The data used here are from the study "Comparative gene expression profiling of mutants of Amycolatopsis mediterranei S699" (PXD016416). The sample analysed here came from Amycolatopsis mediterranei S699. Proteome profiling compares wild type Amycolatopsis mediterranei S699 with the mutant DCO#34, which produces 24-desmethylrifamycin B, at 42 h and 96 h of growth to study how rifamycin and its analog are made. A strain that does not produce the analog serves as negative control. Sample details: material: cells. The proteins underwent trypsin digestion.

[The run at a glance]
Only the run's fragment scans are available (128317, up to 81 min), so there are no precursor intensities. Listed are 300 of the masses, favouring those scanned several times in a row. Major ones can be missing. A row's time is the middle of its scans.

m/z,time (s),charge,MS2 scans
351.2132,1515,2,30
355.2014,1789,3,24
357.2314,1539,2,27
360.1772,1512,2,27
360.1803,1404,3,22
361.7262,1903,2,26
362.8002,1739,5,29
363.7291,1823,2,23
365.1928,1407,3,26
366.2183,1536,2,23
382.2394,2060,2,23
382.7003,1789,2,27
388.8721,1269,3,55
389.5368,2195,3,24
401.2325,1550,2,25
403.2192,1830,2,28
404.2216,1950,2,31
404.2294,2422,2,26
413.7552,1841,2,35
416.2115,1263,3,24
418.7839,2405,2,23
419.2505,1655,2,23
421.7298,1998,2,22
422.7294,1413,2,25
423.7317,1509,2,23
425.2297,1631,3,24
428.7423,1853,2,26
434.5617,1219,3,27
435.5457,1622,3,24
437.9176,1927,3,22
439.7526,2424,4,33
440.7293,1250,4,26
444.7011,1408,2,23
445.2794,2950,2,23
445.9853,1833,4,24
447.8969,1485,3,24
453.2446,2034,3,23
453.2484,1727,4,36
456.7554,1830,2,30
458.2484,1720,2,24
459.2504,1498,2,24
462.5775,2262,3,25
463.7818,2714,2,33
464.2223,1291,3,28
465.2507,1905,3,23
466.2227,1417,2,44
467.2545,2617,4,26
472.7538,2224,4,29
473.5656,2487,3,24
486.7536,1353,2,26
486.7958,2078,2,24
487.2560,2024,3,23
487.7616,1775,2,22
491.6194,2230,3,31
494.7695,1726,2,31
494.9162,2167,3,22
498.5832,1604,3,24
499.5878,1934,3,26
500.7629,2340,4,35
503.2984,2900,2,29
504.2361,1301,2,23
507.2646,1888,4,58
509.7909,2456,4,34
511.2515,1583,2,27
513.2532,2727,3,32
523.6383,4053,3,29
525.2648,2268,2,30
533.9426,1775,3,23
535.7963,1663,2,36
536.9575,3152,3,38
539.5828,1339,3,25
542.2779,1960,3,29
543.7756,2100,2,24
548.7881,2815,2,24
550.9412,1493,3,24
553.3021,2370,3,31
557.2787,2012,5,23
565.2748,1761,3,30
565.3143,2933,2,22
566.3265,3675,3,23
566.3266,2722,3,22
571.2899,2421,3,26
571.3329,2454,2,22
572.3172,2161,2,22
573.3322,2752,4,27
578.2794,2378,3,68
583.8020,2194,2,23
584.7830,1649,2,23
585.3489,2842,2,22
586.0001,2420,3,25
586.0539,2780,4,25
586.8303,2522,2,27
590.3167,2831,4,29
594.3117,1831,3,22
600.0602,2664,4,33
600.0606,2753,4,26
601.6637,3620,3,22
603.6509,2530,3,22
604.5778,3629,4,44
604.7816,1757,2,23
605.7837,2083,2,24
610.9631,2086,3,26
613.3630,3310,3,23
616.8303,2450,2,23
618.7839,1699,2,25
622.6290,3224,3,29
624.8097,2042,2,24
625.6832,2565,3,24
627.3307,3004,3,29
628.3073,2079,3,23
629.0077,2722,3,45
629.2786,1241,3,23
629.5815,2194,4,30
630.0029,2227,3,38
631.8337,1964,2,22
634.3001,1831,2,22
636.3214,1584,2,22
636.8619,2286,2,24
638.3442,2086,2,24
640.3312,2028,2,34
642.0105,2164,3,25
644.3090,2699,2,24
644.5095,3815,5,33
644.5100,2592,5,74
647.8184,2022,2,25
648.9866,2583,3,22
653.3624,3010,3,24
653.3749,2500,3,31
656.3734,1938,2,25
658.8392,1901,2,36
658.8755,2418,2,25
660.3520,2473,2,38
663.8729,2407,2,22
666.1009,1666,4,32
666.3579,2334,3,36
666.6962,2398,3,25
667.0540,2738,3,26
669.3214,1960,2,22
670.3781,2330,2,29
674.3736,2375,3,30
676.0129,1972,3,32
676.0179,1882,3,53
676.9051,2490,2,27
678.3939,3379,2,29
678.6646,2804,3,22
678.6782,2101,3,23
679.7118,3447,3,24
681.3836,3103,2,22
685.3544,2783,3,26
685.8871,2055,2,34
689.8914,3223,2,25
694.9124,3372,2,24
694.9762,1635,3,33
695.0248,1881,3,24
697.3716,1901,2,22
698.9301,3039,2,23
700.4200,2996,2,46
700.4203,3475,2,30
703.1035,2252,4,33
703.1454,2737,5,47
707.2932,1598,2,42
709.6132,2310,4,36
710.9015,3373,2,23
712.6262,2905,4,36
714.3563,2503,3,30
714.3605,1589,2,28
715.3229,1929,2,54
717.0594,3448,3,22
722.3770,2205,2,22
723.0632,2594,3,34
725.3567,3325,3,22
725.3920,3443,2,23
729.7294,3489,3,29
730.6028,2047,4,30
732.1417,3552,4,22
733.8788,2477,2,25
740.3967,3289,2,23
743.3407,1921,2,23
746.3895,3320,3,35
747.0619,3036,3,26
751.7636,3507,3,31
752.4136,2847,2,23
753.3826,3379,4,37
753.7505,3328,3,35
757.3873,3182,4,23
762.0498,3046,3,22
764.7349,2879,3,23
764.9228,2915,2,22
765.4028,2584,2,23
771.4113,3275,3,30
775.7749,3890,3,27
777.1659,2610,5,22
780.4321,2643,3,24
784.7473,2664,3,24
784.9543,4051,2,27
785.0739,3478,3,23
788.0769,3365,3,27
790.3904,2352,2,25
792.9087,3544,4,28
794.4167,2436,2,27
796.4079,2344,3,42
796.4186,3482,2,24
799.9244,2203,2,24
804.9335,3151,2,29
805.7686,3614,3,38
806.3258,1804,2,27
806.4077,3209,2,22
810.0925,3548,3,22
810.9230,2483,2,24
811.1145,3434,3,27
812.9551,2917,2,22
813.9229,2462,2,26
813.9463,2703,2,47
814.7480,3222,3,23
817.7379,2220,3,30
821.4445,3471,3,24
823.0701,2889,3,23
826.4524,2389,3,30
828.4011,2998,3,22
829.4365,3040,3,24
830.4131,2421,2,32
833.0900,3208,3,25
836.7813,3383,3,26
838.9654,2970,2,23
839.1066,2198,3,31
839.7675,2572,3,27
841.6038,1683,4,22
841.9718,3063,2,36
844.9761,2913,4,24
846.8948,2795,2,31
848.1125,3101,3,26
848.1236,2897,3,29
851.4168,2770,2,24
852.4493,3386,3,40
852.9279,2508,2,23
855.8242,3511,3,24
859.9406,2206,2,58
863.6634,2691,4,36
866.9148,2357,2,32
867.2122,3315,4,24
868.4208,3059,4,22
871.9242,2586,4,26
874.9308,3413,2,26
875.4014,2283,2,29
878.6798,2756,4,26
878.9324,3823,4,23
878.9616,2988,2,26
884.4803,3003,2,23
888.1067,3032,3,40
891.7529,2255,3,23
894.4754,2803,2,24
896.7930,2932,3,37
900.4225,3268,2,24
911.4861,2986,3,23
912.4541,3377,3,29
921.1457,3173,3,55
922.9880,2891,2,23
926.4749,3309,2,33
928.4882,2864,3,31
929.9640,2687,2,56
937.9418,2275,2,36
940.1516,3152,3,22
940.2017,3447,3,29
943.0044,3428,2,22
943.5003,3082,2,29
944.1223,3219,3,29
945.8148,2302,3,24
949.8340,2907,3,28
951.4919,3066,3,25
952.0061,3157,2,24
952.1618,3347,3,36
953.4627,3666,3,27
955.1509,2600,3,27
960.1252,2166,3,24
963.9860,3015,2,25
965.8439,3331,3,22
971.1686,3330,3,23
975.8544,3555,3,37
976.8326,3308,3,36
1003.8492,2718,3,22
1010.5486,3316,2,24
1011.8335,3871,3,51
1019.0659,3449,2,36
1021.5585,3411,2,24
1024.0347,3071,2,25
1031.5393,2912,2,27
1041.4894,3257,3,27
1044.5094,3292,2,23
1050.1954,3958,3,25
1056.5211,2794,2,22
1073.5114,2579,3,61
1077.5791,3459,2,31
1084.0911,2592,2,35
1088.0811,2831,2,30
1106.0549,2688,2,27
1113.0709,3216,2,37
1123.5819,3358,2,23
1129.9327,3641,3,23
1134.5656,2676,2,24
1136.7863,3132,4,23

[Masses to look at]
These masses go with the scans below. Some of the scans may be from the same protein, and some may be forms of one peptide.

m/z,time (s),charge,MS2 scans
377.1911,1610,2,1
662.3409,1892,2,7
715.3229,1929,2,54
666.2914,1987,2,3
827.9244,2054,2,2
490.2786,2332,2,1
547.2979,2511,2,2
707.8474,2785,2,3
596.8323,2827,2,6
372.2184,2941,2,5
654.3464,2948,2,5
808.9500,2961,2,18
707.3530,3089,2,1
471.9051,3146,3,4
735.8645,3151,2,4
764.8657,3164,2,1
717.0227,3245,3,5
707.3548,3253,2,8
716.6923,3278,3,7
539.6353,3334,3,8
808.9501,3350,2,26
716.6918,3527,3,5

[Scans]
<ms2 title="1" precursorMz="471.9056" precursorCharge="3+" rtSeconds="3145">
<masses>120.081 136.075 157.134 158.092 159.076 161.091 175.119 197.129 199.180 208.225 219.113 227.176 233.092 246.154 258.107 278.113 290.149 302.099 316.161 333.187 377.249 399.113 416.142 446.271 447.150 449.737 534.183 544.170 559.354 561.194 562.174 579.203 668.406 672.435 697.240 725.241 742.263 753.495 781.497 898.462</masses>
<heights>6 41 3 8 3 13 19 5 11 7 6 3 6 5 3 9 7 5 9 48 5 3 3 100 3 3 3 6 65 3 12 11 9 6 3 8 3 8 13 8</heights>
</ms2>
Sequence: YNGEDYLILSAR, probability 99%
Ion assignments: 175.119: y1, 246.154: y2, 333.187: y3, 446.271: y4, 559.354: y5, 672.435: y6, 278.113: b2, 579.203: b5, 742.263: b6, 158.092: y1-NH3, 316.161: y3-NH3, 447.150: b4-NH3, 561.194: b5-H2O, 562.174: b5-NH3, 725.241: b6-NH3, 159.076: internal SA, 199.180: internal LI-CO, 227.176: internal LI, 302.099: internal GED, 416.142: internal NGED, 136.075: imm. Y

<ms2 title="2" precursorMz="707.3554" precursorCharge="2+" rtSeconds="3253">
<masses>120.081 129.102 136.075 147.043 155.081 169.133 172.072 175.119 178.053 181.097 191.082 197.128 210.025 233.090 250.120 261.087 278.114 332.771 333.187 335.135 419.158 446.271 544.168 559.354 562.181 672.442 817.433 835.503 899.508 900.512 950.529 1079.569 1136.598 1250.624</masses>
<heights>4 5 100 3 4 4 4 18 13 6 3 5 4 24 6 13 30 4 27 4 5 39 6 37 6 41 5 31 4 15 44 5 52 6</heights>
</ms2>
The same neutral mass as scan 1, at another charge, but 2 min later. Recurring here: scan 1's b2, y1, y3, y4, y5 and y6.
Sequence: YNGEDYLILSAR, probability 99%
Ion assignments: 175.119: y1, 333.187: y3, 446.271: y4, 559.354: y5, 672.442: y6, 835.503: y7, 950.529: y8, 1079.569: y9, 1136.598: y10, 1250.624: y11, 278.114: b2, 335.135: b3, 261.087: b2-NH3, 562.181: b5-NH3, 250.120: a2, 172.072: internal NG, 136.075: imm. Y

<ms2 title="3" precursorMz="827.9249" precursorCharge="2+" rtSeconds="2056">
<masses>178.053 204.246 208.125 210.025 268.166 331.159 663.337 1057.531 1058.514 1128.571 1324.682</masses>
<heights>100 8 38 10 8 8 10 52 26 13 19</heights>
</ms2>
Sequence: TAGTPVAPEASGIGEAAR, probability 60%
Ion assignments: 1057.531: y11, 1128.571: y12, 1324.682: y14, 331.159: b4, 268.166: internal PVA

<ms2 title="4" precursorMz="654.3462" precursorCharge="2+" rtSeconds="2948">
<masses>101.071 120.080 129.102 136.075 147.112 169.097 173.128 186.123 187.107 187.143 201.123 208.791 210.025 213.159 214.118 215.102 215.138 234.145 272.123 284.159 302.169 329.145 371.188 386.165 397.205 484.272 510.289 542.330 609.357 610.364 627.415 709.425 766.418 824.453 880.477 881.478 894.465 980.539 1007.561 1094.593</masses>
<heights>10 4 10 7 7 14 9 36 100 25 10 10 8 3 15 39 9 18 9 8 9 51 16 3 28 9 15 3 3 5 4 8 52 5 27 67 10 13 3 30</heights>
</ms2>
Sequence: DVNVGDVVIYSK, probability 99%
Ion assignments: 147.112: y1, 234.145: y2, 397.205: y3, 510.289: y4, 609.357: y5, 880.477: y8, 215.102: b2, 329.145: b3, 129.102: y1-H2O, 894.465: b9-NH3, 187.107: a2, 186.123: internal VN-CO, 213.159: internal VI, 214.118: internal VN, 272.123: internal VGD, 371.188: internal VGDV, 386.165: internal NVGD, 136.075: imm. Y

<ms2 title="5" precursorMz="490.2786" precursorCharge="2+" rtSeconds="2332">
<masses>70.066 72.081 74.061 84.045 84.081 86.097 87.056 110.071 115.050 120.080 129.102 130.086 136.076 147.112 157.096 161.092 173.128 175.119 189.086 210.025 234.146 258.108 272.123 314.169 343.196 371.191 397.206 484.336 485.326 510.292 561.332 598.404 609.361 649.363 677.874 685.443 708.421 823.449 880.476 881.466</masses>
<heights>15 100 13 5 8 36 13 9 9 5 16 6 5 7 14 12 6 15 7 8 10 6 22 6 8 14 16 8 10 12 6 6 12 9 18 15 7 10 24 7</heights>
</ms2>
Against scan 4, this peptide measures about 328.14 Da lighter. Shared peaks include that scan's y1, y2, y3, y4, y5 and y8.
Sequence: VGDVVIYSK, probability 99%
Ion assignments: 147.112: y1, 234.146: y2, 397.206: y3, 510.292: y4, 609.361: y5, 708.421: y6, 823.449: y7, 880.476: y8, 157.096: b2, 272.123: b3, 371.191: b4, 130.086: y1-NH3, 129.102: a2, 343.196: a4, 314.169: internal DVV, 72.081: imm. V, 84.081: imm. K-NH3, 86.097: imm. L/I, 136.076: imm. Y

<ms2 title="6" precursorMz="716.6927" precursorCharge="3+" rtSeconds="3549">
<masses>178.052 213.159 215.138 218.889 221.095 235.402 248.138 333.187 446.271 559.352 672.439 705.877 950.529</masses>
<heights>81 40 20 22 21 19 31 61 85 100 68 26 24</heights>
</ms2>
Compared with scan 2, the neutral mass is about 734.36 Da heavier. The peaks in common include that scan's y3, y4, y5, y6 and y8.
Sequence: YGGTEVKYNGEDYLILSAR, probability 90%
Ion assignments: 333.187: y3, 446.271: y4, 559.352: y5, 672.439: y6, 950.529: y8, 221.095: b2

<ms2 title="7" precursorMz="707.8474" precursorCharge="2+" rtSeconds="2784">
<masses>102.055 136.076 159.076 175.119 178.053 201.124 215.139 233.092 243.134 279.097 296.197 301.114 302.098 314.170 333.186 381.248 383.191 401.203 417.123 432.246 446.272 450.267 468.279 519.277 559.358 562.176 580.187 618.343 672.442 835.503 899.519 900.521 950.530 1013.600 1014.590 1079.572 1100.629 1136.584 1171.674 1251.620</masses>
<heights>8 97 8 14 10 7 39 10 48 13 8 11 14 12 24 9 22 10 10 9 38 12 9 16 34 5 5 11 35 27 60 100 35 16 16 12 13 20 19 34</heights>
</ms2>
Compared with scan 2, this peptide measures about 0.98 Da heavier. The peaks in common include scan 2's y3, y4, y5, y6, y7, y8, y9 and y10. Moved by the same mass: scan 2's b2 to 279.097, y11 to 1251.620.
Sequence: YN[Deamidated]GEDYLILSAR, probability 99%
Ion assignments: 175.119: y1, 333.186: y3, 446.272: y4, 559.358: y5, 672.442: y6, 835.503: y7, 950.530: y8, 1079.572: y9, 1136.584: y10, 1251.620: y11, 279.097: b2, 580.187: b5, 562.176: b5-H2O, 159.076: internal SA, 201.124: internal LS, 302.098: internal N[Deamidated]GE, 417.123: internal N[Deamidated]GED, 102.055: imm. E, 136.076: imm. Y

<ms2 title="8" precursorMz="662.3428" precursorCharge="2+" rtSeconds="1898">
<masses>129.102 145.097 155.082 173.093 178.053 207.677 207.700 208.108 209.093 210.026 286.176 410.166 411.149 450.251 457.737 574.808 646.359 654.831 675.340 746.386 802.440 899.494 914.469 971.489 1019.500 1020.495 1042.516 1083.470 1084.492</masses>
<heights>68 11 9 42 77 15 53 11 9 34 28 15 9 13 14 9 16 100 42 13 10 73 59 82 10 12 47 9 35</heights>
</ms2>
Sequence: no confident match

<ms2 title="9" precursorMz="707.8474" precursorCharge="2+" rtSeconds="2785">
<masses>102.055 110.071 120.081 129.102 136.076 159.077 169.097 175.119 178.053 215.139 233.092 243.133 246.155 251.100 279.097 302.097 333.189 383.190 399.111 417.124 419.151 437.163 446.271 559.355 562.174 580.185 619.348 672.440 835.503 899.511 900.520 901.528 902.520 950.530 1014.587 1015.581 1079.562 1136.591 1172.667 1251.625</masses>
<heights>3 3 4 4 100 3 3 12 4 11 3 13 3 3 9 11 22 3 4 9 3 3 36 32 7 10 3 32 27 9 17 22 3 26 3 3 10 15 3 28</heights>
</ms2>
The same precursor as scan 7 and at about the same time. Shared peaks include scan 7's y4, y5, y6, y7, y8, y9, y10 and y11.
Sequence: YN[Deamidated]GEDYLILSAR, probability 99%
Ion assignments: 175.119: y1, 246.155: y2, 333.189: y3, 446.271: y4, 559.355: y5, 672.440: y6, 835.503: y7, 950.530: y8, 1079.562: y9, 1136.591: y10, 1251.625: y11, 279.097: b2, 580.185: b5, 562.174: b5-H2O, 251.100: a2, 159.077: internal SA, 302.097: internal N[Deamidated]GE, 417.124: internal N[Deamidated]GED, 102.055: imm. E, 136.076: imm. Y

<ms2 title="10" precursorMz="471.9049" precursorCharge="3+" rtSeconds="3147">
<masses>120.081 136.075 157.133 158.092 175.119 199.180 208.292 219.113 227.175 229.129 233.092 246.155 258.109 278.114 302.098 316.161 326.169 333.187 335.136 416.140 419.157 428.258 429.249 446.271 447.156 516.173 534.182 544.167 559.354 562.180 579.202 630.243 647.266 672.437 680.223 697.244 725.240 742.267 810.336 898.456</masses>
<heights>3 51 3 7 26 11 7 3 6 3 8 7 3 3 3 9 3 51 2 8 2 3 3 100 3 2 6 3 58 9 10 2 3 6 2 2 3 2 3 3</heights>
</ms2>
Same precursor as scan 1 and at about the same time. The peaks in common include scan 1's b5, b6, y1, y2, y3, y4, y5 and y6.
Sequence: YNGEDYLILSAR, probability 99%
Ion assignments: 175.119: y1, 246.155: y2, 333.187: y3, 446.271: y4, 559.354: y5, 672.437: y6, 278.114: b2, 335.136: b3, 579.202: b5, 742.267: b6, 158.092: y1-NH3, 229.129: y2-NH3, 316.161: y3-NH3, 428.258: y4-H2O, 429.249: y4-NH3, 562.180: b5-NH3, 725.240: b6-NH3, 199.180: internal LI-CO, 227.175: internal LI, 302.098: internal GED, 416.140: internal NGED, 136.075: imm. Y

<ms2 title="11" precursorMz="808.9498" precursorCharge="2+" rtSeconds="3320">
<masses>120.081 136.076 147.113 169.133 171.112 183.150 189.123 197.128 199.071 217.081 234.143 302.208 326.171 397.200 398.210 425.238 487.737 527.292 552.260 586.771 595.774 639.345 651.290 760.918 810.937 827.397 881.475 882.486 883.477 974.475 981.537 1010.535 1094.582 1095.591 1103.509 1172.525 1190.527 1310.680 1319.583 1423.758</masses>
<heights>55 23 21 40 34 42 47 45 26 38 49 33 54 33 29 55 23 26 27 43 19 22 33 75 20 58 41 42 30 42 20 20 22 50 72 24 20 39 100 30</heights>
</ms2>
Sequence: VPLDVNVGDVVIYSK, probability 90%
Ion assignments: 147.113: y1, 234.143: y2, 197.128: b2, 425.238: b4, 169.133: a2, 136.076: imm. Y

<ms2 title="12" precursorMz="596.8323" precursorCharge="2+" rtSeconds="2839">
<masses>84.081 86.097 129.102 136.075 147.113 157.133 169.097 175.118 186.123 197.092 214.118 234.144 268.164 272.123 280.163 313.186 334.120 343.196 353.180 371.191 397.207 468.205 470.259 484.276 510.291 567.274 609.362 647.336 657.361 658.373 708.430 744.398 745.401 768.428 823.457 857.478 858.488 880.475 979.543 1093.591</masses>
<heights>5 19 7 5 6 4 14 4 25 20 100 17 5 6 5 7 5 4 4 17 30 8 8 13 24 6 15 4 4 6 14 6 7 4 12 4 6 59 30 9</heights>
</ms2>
Against scan 4, this peptide measures about 115.03 Da lighter. Recurring here: scan 4's y1, y2, y3, y4, y5 and y8. Shifted by that mass: that scan's b3 to 214.118 (b2 here).
Sequence: VNVGDVVIYSK, probability 99%
Ion assignments: 147.113: y1, 234.144: y2, 397.207: y3, 510.291: y4, 609.362: y5, 708.430: y6, 823.457: y7, 880.475: y8, 979.543: y9, 1093.591: y10, 214.118: b2, 313.186: b3, 129.102: y1-H2O, 197.092: b2-NH3, 353.180: b4-NH3, 468.205: b5-NH3, 567.274: b6-NH3, 186.123: a2, 272.123: internal VGD, 371.191: internal VGDV, 84.081: imm. K-NH3, 86.097: imm. L/I, 136.075: imm. Y

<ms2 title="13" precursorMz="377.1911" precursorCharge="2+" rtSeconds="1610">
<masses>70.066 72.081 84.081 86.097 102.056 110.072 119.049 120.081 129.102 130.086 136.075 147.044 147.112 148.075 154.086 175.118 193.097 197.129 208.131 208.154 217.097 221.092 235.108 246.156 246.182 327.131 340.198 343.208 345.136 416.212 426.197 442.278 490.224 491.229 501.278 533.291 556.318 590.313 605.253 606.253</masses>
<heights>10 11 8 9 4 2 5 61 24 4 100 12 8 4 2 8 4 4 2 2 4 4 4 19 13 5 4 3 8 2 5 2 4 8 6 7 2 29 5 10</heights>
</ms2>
Sequence: YGGTEVK, probability 70%
Ion assignments: 147.112: y1, 246.182: y2, 533.291: y5, 590.313: y6, 221.092: b2, 129.102: y1-H2O, 130.086: y1-NH3, 193.097: a2, 72.081: imm. V, 84.081: imm. K-NH3, 102.056: imm. E, 136.075: imm. Y

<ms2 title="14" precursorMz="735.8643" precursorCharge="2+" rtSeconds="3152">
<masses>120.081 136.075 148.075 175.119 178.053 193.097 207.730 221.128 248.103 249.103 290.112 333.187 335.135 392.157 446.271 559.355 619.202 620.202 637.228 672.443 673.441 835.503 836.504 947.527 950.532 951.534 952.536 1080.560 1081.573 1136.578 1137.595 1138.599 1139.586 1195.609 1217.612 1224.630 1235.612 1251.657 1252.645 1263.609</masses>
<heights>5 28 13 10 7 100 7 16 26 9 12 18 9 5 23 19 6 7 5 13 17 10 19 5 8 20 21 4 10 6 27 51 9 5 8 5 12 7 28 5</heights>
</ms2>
Against scan 2, the neutral mass is about 57.02 Da heavier. Shared peaks include that scan's y1, y3, y4, y5, y6, y7 and y8. Moved by the same mass: that scan's b2 to 335.135, b3 to 392.157.
Sequence: [Carbamidomethyl]-YNGEDYLILSAR, probability 70%
Ion assignments: 175.119: y1, 333.187: y3, 446.271: y4, 559.355: y5, 672.443: y6, 835.503: y7, 950.532: y8, 335.135: b2, 392.157: b3, 619.202: b5-NH3, 193.097: a1, 136.075: imm. Y

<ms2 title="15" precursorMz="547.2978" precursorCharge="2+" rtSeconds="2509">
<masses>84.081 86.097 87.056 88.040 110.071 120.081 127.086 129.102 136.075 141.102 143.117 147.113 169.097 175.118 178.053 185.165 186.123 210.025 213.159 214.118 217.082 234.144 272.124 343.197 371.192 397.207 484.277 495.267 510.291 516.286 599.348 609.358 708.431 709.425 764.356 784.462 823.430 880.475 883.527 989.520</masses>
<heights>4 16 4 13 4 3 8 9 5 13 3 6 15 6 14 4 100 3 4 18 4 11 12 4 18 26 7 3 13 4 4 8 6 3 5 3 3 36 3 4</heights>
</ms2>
Compared with scan 12, this peptide measures about 99.07 Da lighter. Shared peaks include that scan's y1, y2, y3, y4, y5, y6 and y8. Shifted by that mass: that scan's b3 to 214.118 (b2 here).
Sequence: NVGDVVIYSK, probability 99%
Ion assignments: 147.113: y1, 234.144: y2, 397.207: y3, 510.291: y4, 609.358: y5, 708.431: y6, 880.475: y8, 214.118: b2, 129.102: y1-H2O, 87.056: a1, 186.123: a2, 185.165: internal VI-CO, 213.159: internal VI, 272.124: internal VGD, 371.192: internal VGDV, 84.081: imm. K-NH3, 86.097: imm. L/I, 88.040: imm. D, 136.075: imm. Y

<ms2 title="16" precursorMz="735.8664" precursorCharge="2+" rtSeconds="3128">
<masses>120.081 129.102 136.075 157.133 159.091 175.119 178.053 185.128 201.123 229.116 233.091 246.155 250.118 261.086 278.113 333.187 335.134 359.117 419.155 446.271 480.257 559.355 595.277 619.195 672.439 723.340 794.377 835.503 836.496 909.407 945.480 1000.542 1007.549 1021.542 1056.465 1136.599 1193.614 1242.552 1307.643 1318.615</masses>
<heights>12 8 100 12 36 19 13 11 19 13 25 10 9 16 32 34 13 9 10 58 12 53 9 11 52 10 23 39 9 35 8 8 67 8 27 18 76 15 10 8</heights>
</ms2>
Against scan 2, the neutral mass is about 57.02 Da heavier. The peaks in common include that scan's b2, b3, y1, y3, y4, y5, y6 and y7. Moved by the same mass: scan 2's y8 to 1007.549, y9 to 1136.599, y10 to 1193.614.
Sequence: YNGED[Carbamidomethyl]YLILSAR, probability 90%
Ion assignments: 175.119: y1, 246.155: y2, 333.187: y3, 446.271: y4, 559.355: y5, 672.439: y6, 835.503: y7, 1007.549: y8, 1136.599: y9, 1193.614: y10, 278.113: b2, 335.134: b3, 261.086: b2-NH3, 619.195: b5-NH3, 250.118: a2, 201.123: internal LS, 359.117: internal GED[Carbamidomethyl], 136.075: imm. Y

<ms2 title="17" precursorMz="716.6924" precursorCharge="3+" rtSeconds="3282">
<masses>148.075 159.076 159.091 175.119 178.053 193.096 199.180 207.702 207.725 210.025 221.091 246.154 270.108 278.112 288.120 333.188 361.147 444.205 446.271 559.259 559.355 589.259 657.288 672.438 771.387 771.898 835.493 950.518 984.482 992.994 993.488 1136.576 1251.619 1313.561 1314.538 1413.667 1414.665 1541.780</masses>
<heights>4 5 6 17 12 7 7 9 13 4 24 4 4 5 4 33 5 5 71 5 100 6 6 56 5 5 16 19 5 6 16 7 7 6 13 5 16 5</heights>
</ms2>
Same precursor as scan 6, but 4 min earlier. Recurring here: scan 6's b2, y3, y4, y5, y6 and y8.
Sequence: YGGTEVKYNGEDYLILSAR, probability 99%
Ion assignments: 175.119: y1, 246.154: y2, 333.188: y3, 446.271: y4, 559.355: y5, 672.438: y6, 835.493: y7, 950.518: y8, 1136.576: y10, 1413.667: y12, 1541.780: y13, 771.387: y13++, 992.994: y18++, 221.091: b2, 278.112: b3, 1313.561: b12, 657.288: b12++, 984.482: y18-NH3++, 361.147: b4-H2O, 589.259: b6-H2O, 193.096: a2, 159.076: internal GT

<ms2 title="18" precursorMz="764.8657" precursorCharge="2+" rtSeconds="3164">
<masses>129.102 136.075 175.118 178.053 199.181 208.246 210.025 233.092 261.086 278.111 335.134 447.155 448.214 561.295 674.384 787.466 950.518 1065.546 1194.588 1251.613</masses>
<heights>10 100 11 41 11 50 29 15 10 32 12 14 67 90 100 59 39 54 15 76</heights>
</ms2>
Relative to scan 16, the neutral mass is about 58.00 Da heavier. Shared peaks include scan 16's b2 and b3. Shifted by that mass: scan 16's y8 to 1065.546 (y9 here), y9 to 1194.588 (y10 here), y10 to 1251.613 (y11 here).
Sequence: YNGEDYLILSARD, probability 99%
Ion assignments: 448.214: y4, 561.295: y5, 674.384: y6, 787.466: y7, 950.518: y8, 1065.546: y9, 1194.588: y10, 1251.613: y11, 278.111: b2, 335.134: b3, 261.086: b2-NH3, 447.155: b4-NH3, 136.075: imm. Y

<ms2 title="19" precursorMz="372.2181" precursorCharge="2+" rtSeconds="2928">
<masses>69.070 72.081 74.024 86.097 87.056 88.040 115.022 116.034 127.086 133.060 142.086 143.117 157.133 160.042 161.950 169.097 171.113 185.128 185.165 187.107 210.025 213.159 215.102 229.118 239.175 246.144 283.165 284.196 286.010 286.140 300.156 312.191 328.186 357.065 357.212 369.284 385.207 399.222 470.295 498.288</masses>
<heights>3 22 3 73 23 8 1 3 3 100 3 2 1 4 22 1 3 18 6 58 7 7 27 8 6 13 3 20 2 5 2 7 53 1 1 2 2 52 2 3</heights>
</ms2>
Sequence: DVLAVIN, probability 98%
Ion assignments: 133.060: y1, 246.144: y2, 215.102: b2, 328.186: b3, 399.222: b4, 498.288: b5, 116.034: y1-NH3, 229.118: y2-NH3, 88.040: a1, 187.107: a2, 470.295: a5, 143.117: internal AV-CO, 157.133: internal LA-CO, 171.113: internal AV, 185.128: internal LA, 185.165: internal VL-CO, 213.159: internal VL, 284.196: internal VLA, 72.081: imm. V, 86.097: imm. L/I, 87.056: imm. N

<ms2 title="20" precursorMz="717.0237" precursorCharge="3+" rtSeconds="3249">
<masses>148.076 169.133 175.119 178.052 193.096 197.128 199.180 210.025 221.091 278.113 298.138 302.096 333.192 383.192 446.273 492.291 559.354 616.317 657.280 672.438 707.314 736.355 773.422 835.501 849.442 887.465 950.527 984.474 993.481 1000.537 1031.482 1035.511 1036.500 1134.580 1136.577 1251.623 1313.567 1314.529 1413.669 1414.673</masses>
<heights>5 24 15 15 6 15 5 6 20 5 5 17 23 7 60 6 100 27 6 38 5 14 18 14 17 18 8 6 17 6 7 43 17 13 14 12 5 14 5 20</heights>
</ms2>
Compared with scan 6, this peptide measures about 0.99 Da heavier. Recurring here: that scan's b2, y3, y4, y5, y6 and y8.
Sequence: YGGTEVKYN[Deamidated]GEDYLILSAR, probability 95%
Ion assignments: 175.119: y1, 333.192: y3, 446.273: y4, 559.354: y5, 672.438: y6, 835.501: y7, 950.527: y8, 1136.577: y10, 1251.623: y11, 1414.673: y12, 993.481: y18++, 221.091: b2, 278.113: b3, 1314.529: b12, 984.474: y18-H2O++, 193.096: a2, 302.096: internal N[Deamidated]GE

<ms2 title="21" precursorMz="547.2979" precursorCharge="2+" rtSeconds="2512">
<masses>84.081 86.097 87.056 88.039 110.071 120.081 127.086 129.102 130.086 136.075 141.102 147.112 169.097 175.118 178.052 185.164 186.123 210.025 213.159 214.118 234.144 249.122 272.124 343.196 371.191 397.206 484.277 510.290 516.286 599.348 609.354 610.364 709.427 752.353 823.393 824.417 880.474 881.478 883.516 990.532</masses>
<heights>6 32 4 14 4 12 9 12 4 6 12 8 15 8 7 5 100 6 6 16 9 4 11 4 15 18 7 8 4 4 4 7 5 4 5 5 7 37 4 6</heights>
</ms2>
Same precursor as scan 15 and at about the same time. Recurring here: that scan's b2, y1, y2, y3, y4, y5 and y8.
Sequence: NVGDVVIYSK, probability 99%
Ion assignments: 147.112: y1, 234.144: y2, 397.206: y3, 510.290: y4, 609.354: y5, 880.474: y8, 214.118: b2, 129.102: y1-H2O, 130.086: y1-NH3, 87.056: a1, 186.123: a2, 185.164: internal VI-CO, 213.159: internal VI, 272.124: internal VGD, 371.191: internal VGDV, 84.081: imm. K-NH3, 86.097: imm. L/I, 88.039: imm. D, 136.075: imm. Y

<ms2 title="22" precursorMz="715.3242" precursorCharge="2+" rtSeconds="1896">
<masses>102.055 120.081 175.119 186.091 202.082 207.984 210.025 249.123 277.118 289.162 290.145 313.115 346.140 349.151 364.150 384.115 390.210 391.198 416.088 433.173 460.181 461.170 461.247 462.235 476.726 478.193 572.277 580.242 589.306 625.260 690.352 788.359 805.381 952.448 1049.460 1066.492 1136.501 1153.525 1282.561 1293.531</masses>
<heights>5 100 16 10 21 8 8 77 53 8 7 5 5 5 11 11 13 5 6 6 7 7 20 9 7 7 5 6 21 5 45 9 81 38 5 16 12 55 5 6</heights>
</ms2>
Sequence: not identified
Some peaks fit a peptide that may have been co-isolated: FESNFNTQATNR (2+), giving 175.119: y1, 277.118: b2, 289.162: y2, 364.150: b3, 390.210: y3, 461.247: y4, 478.193: b4, 589.306: y5, 625.260: b5, 690.352: y6

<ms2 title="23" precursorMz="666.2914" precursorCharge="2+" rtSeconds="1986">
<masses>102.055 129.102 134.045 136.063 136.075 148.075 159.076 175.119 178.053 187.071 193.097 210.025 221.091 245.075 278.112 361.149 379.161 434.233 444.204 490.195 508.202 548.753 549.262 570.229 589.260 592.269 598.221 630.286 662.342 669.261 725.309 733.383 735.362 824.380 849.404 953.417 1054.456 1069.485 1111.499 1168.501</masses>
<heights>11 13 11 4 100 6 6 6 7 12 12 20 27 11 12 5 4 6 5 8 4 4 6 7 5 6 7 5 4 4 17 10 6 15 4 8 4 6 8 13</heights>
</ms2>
Relative to scan 17, the neutral mass is about 816.49 Da lighter. The peaks in common include that scan's b2 and b3. Shifted by that mass: that scan's y13 to 725.309 (y6 here).
Sequence: YGGTEVKYNGED, probability 99%
Ion assignments: 134.045: y1, 725.309: y6, 824.380: y7, 953.417: y8, 1054.456: y9, 1111.499: y10, 1168.501: y11, 221.091: b2, 278.112: b3, 379.161: b4, 508.202: b5, 735.362: b7, 1069.485: b10, 245.075: y2-H2O, 361.149: b4-H2O, 490.195: b5-H2O, 589.260: b6-H2O, 193.097: a2, 159.076: internal GT, 187.071: internal GE, 102.055: imm. E, 136.075: imm. Y

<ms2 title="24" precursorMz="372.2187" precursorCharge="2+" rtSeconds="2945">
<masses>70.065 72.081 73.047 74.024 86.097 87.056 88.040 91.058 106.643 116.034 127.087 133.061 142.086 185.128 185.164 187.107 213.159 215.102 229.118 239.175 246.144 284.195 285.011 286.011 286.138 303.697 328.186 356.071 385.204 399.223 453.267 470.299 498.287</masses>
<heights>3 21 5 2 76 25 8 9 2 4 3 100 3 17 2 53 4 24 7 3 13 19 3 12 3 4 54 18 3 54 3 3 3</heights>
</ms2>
The same precursor as scan 19 and at about the same time. Shared peaks include scan 19's b2, b3, b4, b5, y1 and y2.
Sequence: DVLAVIN, probability 98%
Ion assignments: 133.061: y1, 246.144: y2, 215.102: b2, 328.186: b3, 399.223: b4, 498.287: b5, 116.034: y1-NH3, 229.118: y2-NH3, 88.040: a1, 187.107: a2, 470.299: a5, 185.128: internal LA, 185.164: internal VL-CO, 213.159: internal VL, 284.195: internal VLA, 72.081: imm. V, 86.097: imm. L/I, 87.056: imm. N

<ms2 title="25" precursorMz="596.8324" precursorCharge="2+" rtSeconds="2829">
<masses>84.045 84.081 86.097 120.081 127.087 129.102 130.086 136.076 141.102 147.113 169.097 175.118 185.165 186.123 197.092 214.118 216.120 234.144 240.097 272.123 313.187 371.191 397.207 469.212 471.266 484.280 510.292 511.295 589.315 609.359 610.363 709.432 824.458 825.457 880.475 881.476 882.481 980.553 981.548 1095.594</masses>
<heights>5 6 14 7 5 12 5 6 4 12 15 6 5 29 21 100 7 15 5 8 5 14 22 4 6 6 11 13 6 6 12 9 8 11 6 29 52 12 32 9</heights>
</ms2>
The same precursor as scan 12 and at about the same time. Recurring here: scan 12's b2, b3, y1, y2, y3, y4, y5 and y8.
Sequence: VNVGDVVIYSK, probability 99%
Ion assignments: 147.113: y1, 234.144: y2, 397.207: y3, 510.292: y4, 609.359: y5, 880.475: y8, 214.118: b2, 313.187: b3, 129.102: y1-H2O, 130.086: y1-NH3, 197.092: b2-NH3, 186.123: a2, 272.123: internal VGD, 371.191: internal VGDV, 84.081: imm. K-NH3, 86.097: imm. L/I, 136.076: imm. Y

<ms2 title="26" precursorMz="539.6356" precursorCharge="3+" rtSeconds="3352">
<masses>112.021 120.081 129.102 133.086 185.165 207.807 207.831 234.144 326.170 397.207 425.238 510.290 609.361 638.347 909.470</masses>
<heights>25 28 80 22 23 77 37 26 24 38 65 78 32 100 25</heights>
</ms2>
Relative to scan 4, the neutral mass is about 309.21 Da heavier. Recurring here: scan 4's y2, y3, y4 and y5. Moved by the same mass: that scan's b3 to 638.347 (b6 here).
Sequence: VPLDVNVGDVVIYSK, probability 98%
Ion assignments: 234.144: y2, 397.207: y3, 510.290: y4, 609.361: y5, 425.238: b4, 638.347: b6, 909.470: b9, 129.102: y1-H2O, 326.170: internal PLD

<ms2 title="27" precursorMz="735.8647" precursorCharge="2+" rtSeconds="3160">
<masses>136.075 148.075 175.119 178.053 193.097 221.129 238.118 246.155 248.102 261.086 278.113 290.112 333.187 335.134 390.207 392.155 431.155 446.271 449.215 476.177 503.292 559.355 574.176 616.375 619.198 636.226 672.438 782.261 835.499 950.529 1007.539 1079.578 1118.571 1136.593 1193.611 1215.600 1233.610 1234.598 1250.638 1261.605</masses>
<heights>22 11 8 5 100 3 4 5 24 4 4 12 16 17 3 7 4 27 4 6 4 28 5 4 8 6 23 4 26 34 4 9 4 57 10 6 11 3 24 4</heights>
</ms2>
The same precursor as scan 16. A modification may sit on another residue here, which would move the fragments between the two sites. The peaks in common include that scan's y1, y2, y3, y4, y5, y6 and y7.
Sequence: [Carbamidomethyl]-YNGEDYLILSAR, probability 70%
Ion assignments: 175.119: y1, 246.155: y2, 333.187: y3, 446.271: y4, 559.355: y5, 672.438: y6, 835.499: y7, 950.529: y8, 1079.578: y9, 1136.593: y10, 1250.638: y11, 335.134: b2, 392.155: b3, 636.226: b5, 1118.571: y10-H2O, 1233.610: y11-NH3, 619.198: b5-NH3, 782.261: b6-NH3, 193.097: a1, 136.075: imm. Y

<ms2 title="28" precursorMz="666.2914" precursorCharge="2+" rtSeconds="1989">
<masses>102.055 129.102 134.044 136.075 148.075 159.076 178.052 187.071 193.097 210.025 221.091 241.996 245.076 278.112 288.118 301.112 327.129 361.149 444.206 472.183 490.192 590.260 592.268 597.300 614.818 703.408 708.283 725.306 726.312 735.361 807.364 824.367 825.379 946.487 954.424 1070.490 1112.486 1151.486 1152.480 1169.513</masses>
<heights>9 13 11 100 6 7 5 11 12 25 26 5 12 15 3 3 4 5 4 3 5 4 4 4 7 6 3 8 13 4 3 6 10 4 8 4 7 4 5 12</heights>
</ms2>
Same precursor as scan 23 and at about the same time. The peaks in common include scan 23's b2, b3, b7, y1, y6 and y7.
Sequence: YGGTEVKYNGED, probability 99%
Ion assignments: 134.044: y1, 725.306: y6, 824.367: y7, 221.091: b2, 278.112: b3, 735.361: b7, 245.076: y2-H2O, 708.283: y6-NH3, 1151.486: y11-NH3, 361.149: b4-H2O, 490.192: b5-H2O, 193.097: a2, 159.076: internal GT, 187.071: internal GE, 288.118: internal GTE, 301.112: internal NGE, 102.055: imm. E, 136.075: imm. Y, 1152.480: y11-NH3 isotope

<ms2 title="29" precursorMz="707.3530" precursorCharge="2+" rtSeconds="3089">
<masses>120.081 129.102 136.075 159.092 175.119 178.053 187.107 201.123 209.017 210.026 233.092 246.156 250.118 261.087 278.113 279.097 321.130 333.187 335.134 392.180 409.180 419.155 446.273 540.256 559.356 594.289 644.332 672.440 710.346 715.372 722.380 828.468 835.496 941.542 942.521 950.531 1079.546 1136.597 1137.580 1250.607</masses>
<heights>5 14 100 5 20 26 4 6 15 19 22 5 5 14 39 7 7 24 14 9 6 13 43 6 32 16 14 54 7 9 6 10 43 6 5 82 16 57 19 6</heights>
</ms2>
Same neutral mass as scan 10, in a different charge state. The peaks in common include that scan's b2, b3, y1, y2, y3, y4, y5 and y6.
Sequence: YNGEDYLILSAR, probability 99%
Ion assignments: 175.119: y1, 246.156: y2, 333.187: y3, 446.273: y4, 559.356: y5, 672.440: y6, 835.496: y7, 950.531: y8, 1136.597: y10, 278.113: b2, 335.134: b3, 261.087: b2-NH3, 250.118: a2, 201.123: internal LS, 279.097: internal DY, 392.180: internal DYL, 136.075: imm. Y
Apparently also in the isolation window: LHATTADPSNAVLIAVSPGER (3+), giving 644.332: y6, 710.346: b7, 715.372: y7, 941.542: y9

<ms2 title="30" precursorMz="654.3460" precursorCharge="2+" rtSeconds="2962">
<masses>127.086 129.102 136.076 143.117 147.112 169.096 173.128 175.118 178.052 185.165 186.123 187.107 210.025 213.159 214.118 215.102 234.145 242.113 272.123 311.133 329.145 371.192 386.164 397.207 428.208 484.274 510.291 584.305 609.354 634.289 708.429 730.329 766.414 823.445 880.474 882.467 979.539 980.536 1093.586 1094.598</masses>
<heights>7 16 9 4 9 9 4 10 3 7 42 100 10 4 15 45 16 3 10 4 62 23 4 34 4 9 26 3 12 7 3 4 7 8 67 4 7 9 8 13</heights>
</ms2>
The same precursor as scan 4 and at about the same time. The peaks in common include that scan's b2, b3, y1, y2, y3, y4, y5 and y8.
Sequence: DVNVGDVVIYSK, probability 99%
Ion assignments: 147.112: y1, 234.145: y2, 397.207: y3, 510.291: y4, 609.354: y5, 708.429: y6, 823.445: y7, 880.474: y8, 979.539: y9, 1093.586: y10, 215.102: b2, 329.145: b3, 428.208: b4, 129.102: y1-H2O, 311.133: b3-H2O, 187.107: a2, 185.165: internal VI-CO, 186.123: internal VN-CO, 213.159: internal VI, 214.118: internal VN, 272.123: internal VGD, 371.192: internal VGDV, 386.164: internal NVGD, 136.076: imm. Y

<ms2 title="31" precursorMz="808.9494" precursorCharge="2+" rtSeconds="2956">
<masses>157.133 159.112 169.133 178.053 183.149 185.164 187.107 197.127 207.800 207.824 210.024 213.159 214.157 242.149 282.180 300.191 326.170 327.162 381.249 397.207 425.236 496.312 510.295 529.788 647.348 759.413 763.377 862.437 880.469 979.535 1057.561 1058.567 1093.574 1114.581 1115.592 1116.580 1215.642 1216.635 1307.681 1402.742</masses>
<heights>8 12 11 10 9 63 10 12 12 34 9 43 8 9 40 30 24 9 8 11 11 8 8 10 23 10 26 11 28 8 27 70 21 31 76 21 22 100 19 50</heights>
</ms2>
Same neutral mass as scan 26, in a different charge state, but 7 min earlier. Shared peaks include scan 26's b4, y3 and y4.
Sequence: VPLDVNVGDVVIYSK, probability 99%
Ion assignments: 397.207: y3, 510.295: y4, 880.469: y8, 979.535: y9, 1093.574: y10, 1307.681: y12, 759.413: y14++, 197.127: b2, 425.236: b4, 1402.742: y13-H2O, 169.133: a2
Apparently also in the isolation window: IVSVTGPVVDVEFPR (2+), giving 213.159: b2, 300.191: b3, 647.348: y5, 1057.561: y9, 1114.581: y10

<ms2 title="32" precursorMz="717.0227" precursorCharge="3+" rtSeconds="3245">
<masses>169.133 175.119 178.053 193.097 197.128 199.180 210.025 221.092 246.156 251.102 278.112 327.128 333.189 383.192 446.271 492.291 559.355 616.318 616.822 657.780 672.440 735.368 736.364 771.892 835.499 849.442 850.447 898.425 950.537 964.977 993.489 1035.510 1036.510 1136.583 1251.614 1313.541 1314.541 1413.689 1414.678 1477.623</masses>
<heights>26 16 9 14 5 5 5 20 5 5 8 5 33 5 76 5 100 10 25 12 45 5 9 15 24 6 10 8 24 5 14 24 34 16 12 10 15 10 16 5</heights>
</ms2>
Same precursor as scan 20 and at about the same time. The peaks in common include that scan's y5, y6, y7, y8, y10, y11, y12 and y18++.
Sequence: YGGTEVKYN[Deamidated]GEDYLILSAR, probability 99%
Ion assignments: 175.119: y1, 246.156: y2, 333.189: y3, 446.271: y4, 559.355: y5, 672.440: y6, 835.499: y7, 950.537: y8, 1136.583: y10, 1251.614: y11, 1414.678: y12, 771.892: y13++, 964.977: y17++, 993.489: y18++, 221.092: b2, 278.112: b3, 735.368: b7, 898.425: b8, 1314.541: b12, 657.780: b12++, 1477.623: b13, 193.097: a2

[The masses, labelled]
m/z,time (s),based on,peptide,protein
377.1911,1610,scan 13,YGGTEVK (uncertain),"groES, if the peptide is right"
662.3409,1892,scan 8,not assigned,-
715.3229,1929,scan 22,not assigned,-
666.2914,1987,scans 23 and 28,YGGTEVKYNGED,groES
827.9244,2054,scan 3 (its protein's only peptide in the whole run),TAGTPVAPEASGIGEAAR (uncertain),"Phosphatidate cytidylyltransferase (A0A9R0U7B6), if the peptide is right (rests on one peptide)"
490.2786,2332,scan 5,VGDVVIYSK,groES
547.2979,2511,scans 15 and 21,NVGDVVIYSK,groES
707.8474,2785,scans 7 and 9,YN[Deamidated]GEDYLILSAR,groES
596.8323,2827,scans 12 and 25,VNVGDVVIYSK,groES
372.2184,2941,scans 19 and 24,DVLAVIN,groES
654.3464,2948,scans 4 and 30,DVNVGDVVIYSK,groES
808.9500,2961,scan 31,VPLDVNVGDVVIYSK,groES
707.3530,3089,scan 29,YNGEDYLILSAR,groES
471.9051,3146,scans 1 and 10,YNGEDYLILSAR,groES
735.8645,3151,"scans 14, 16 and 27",YNGED[Carbamidomethyl]YLILSAR,groES
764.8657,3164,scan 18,YNGEDYLILSARD,groES
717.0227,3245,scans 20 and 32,YGGTEVKYN[Deamidated]GEDYLILSAR,groES
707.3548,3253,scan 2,YNGEDYLILSAR,groES
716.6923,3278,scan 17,YGGTEVKYNGEDYLILSAR,groES
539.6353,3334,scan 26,VPLDVNVGDVVIYSK,groES
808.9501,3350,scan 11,VPLDVNVGDVVIYSK,groES
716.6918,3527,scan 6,YGGTEVKYNGEDYLILSAR,groES

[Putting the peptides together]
- Scans 1, 2, 4, 5, 6, 7, 9, 10, 11, 12, 15, 16, 17, 18, 19, 20, 21, 23, 24, 25, 26, 28, 29, 30, 31 and 32: 10 peptides of Co-chaperonin GroES (groES, A0A9R0U660). These scans cover residues 57-97 of its 97 residues. Scans 13, 14 and 27 may belong here too.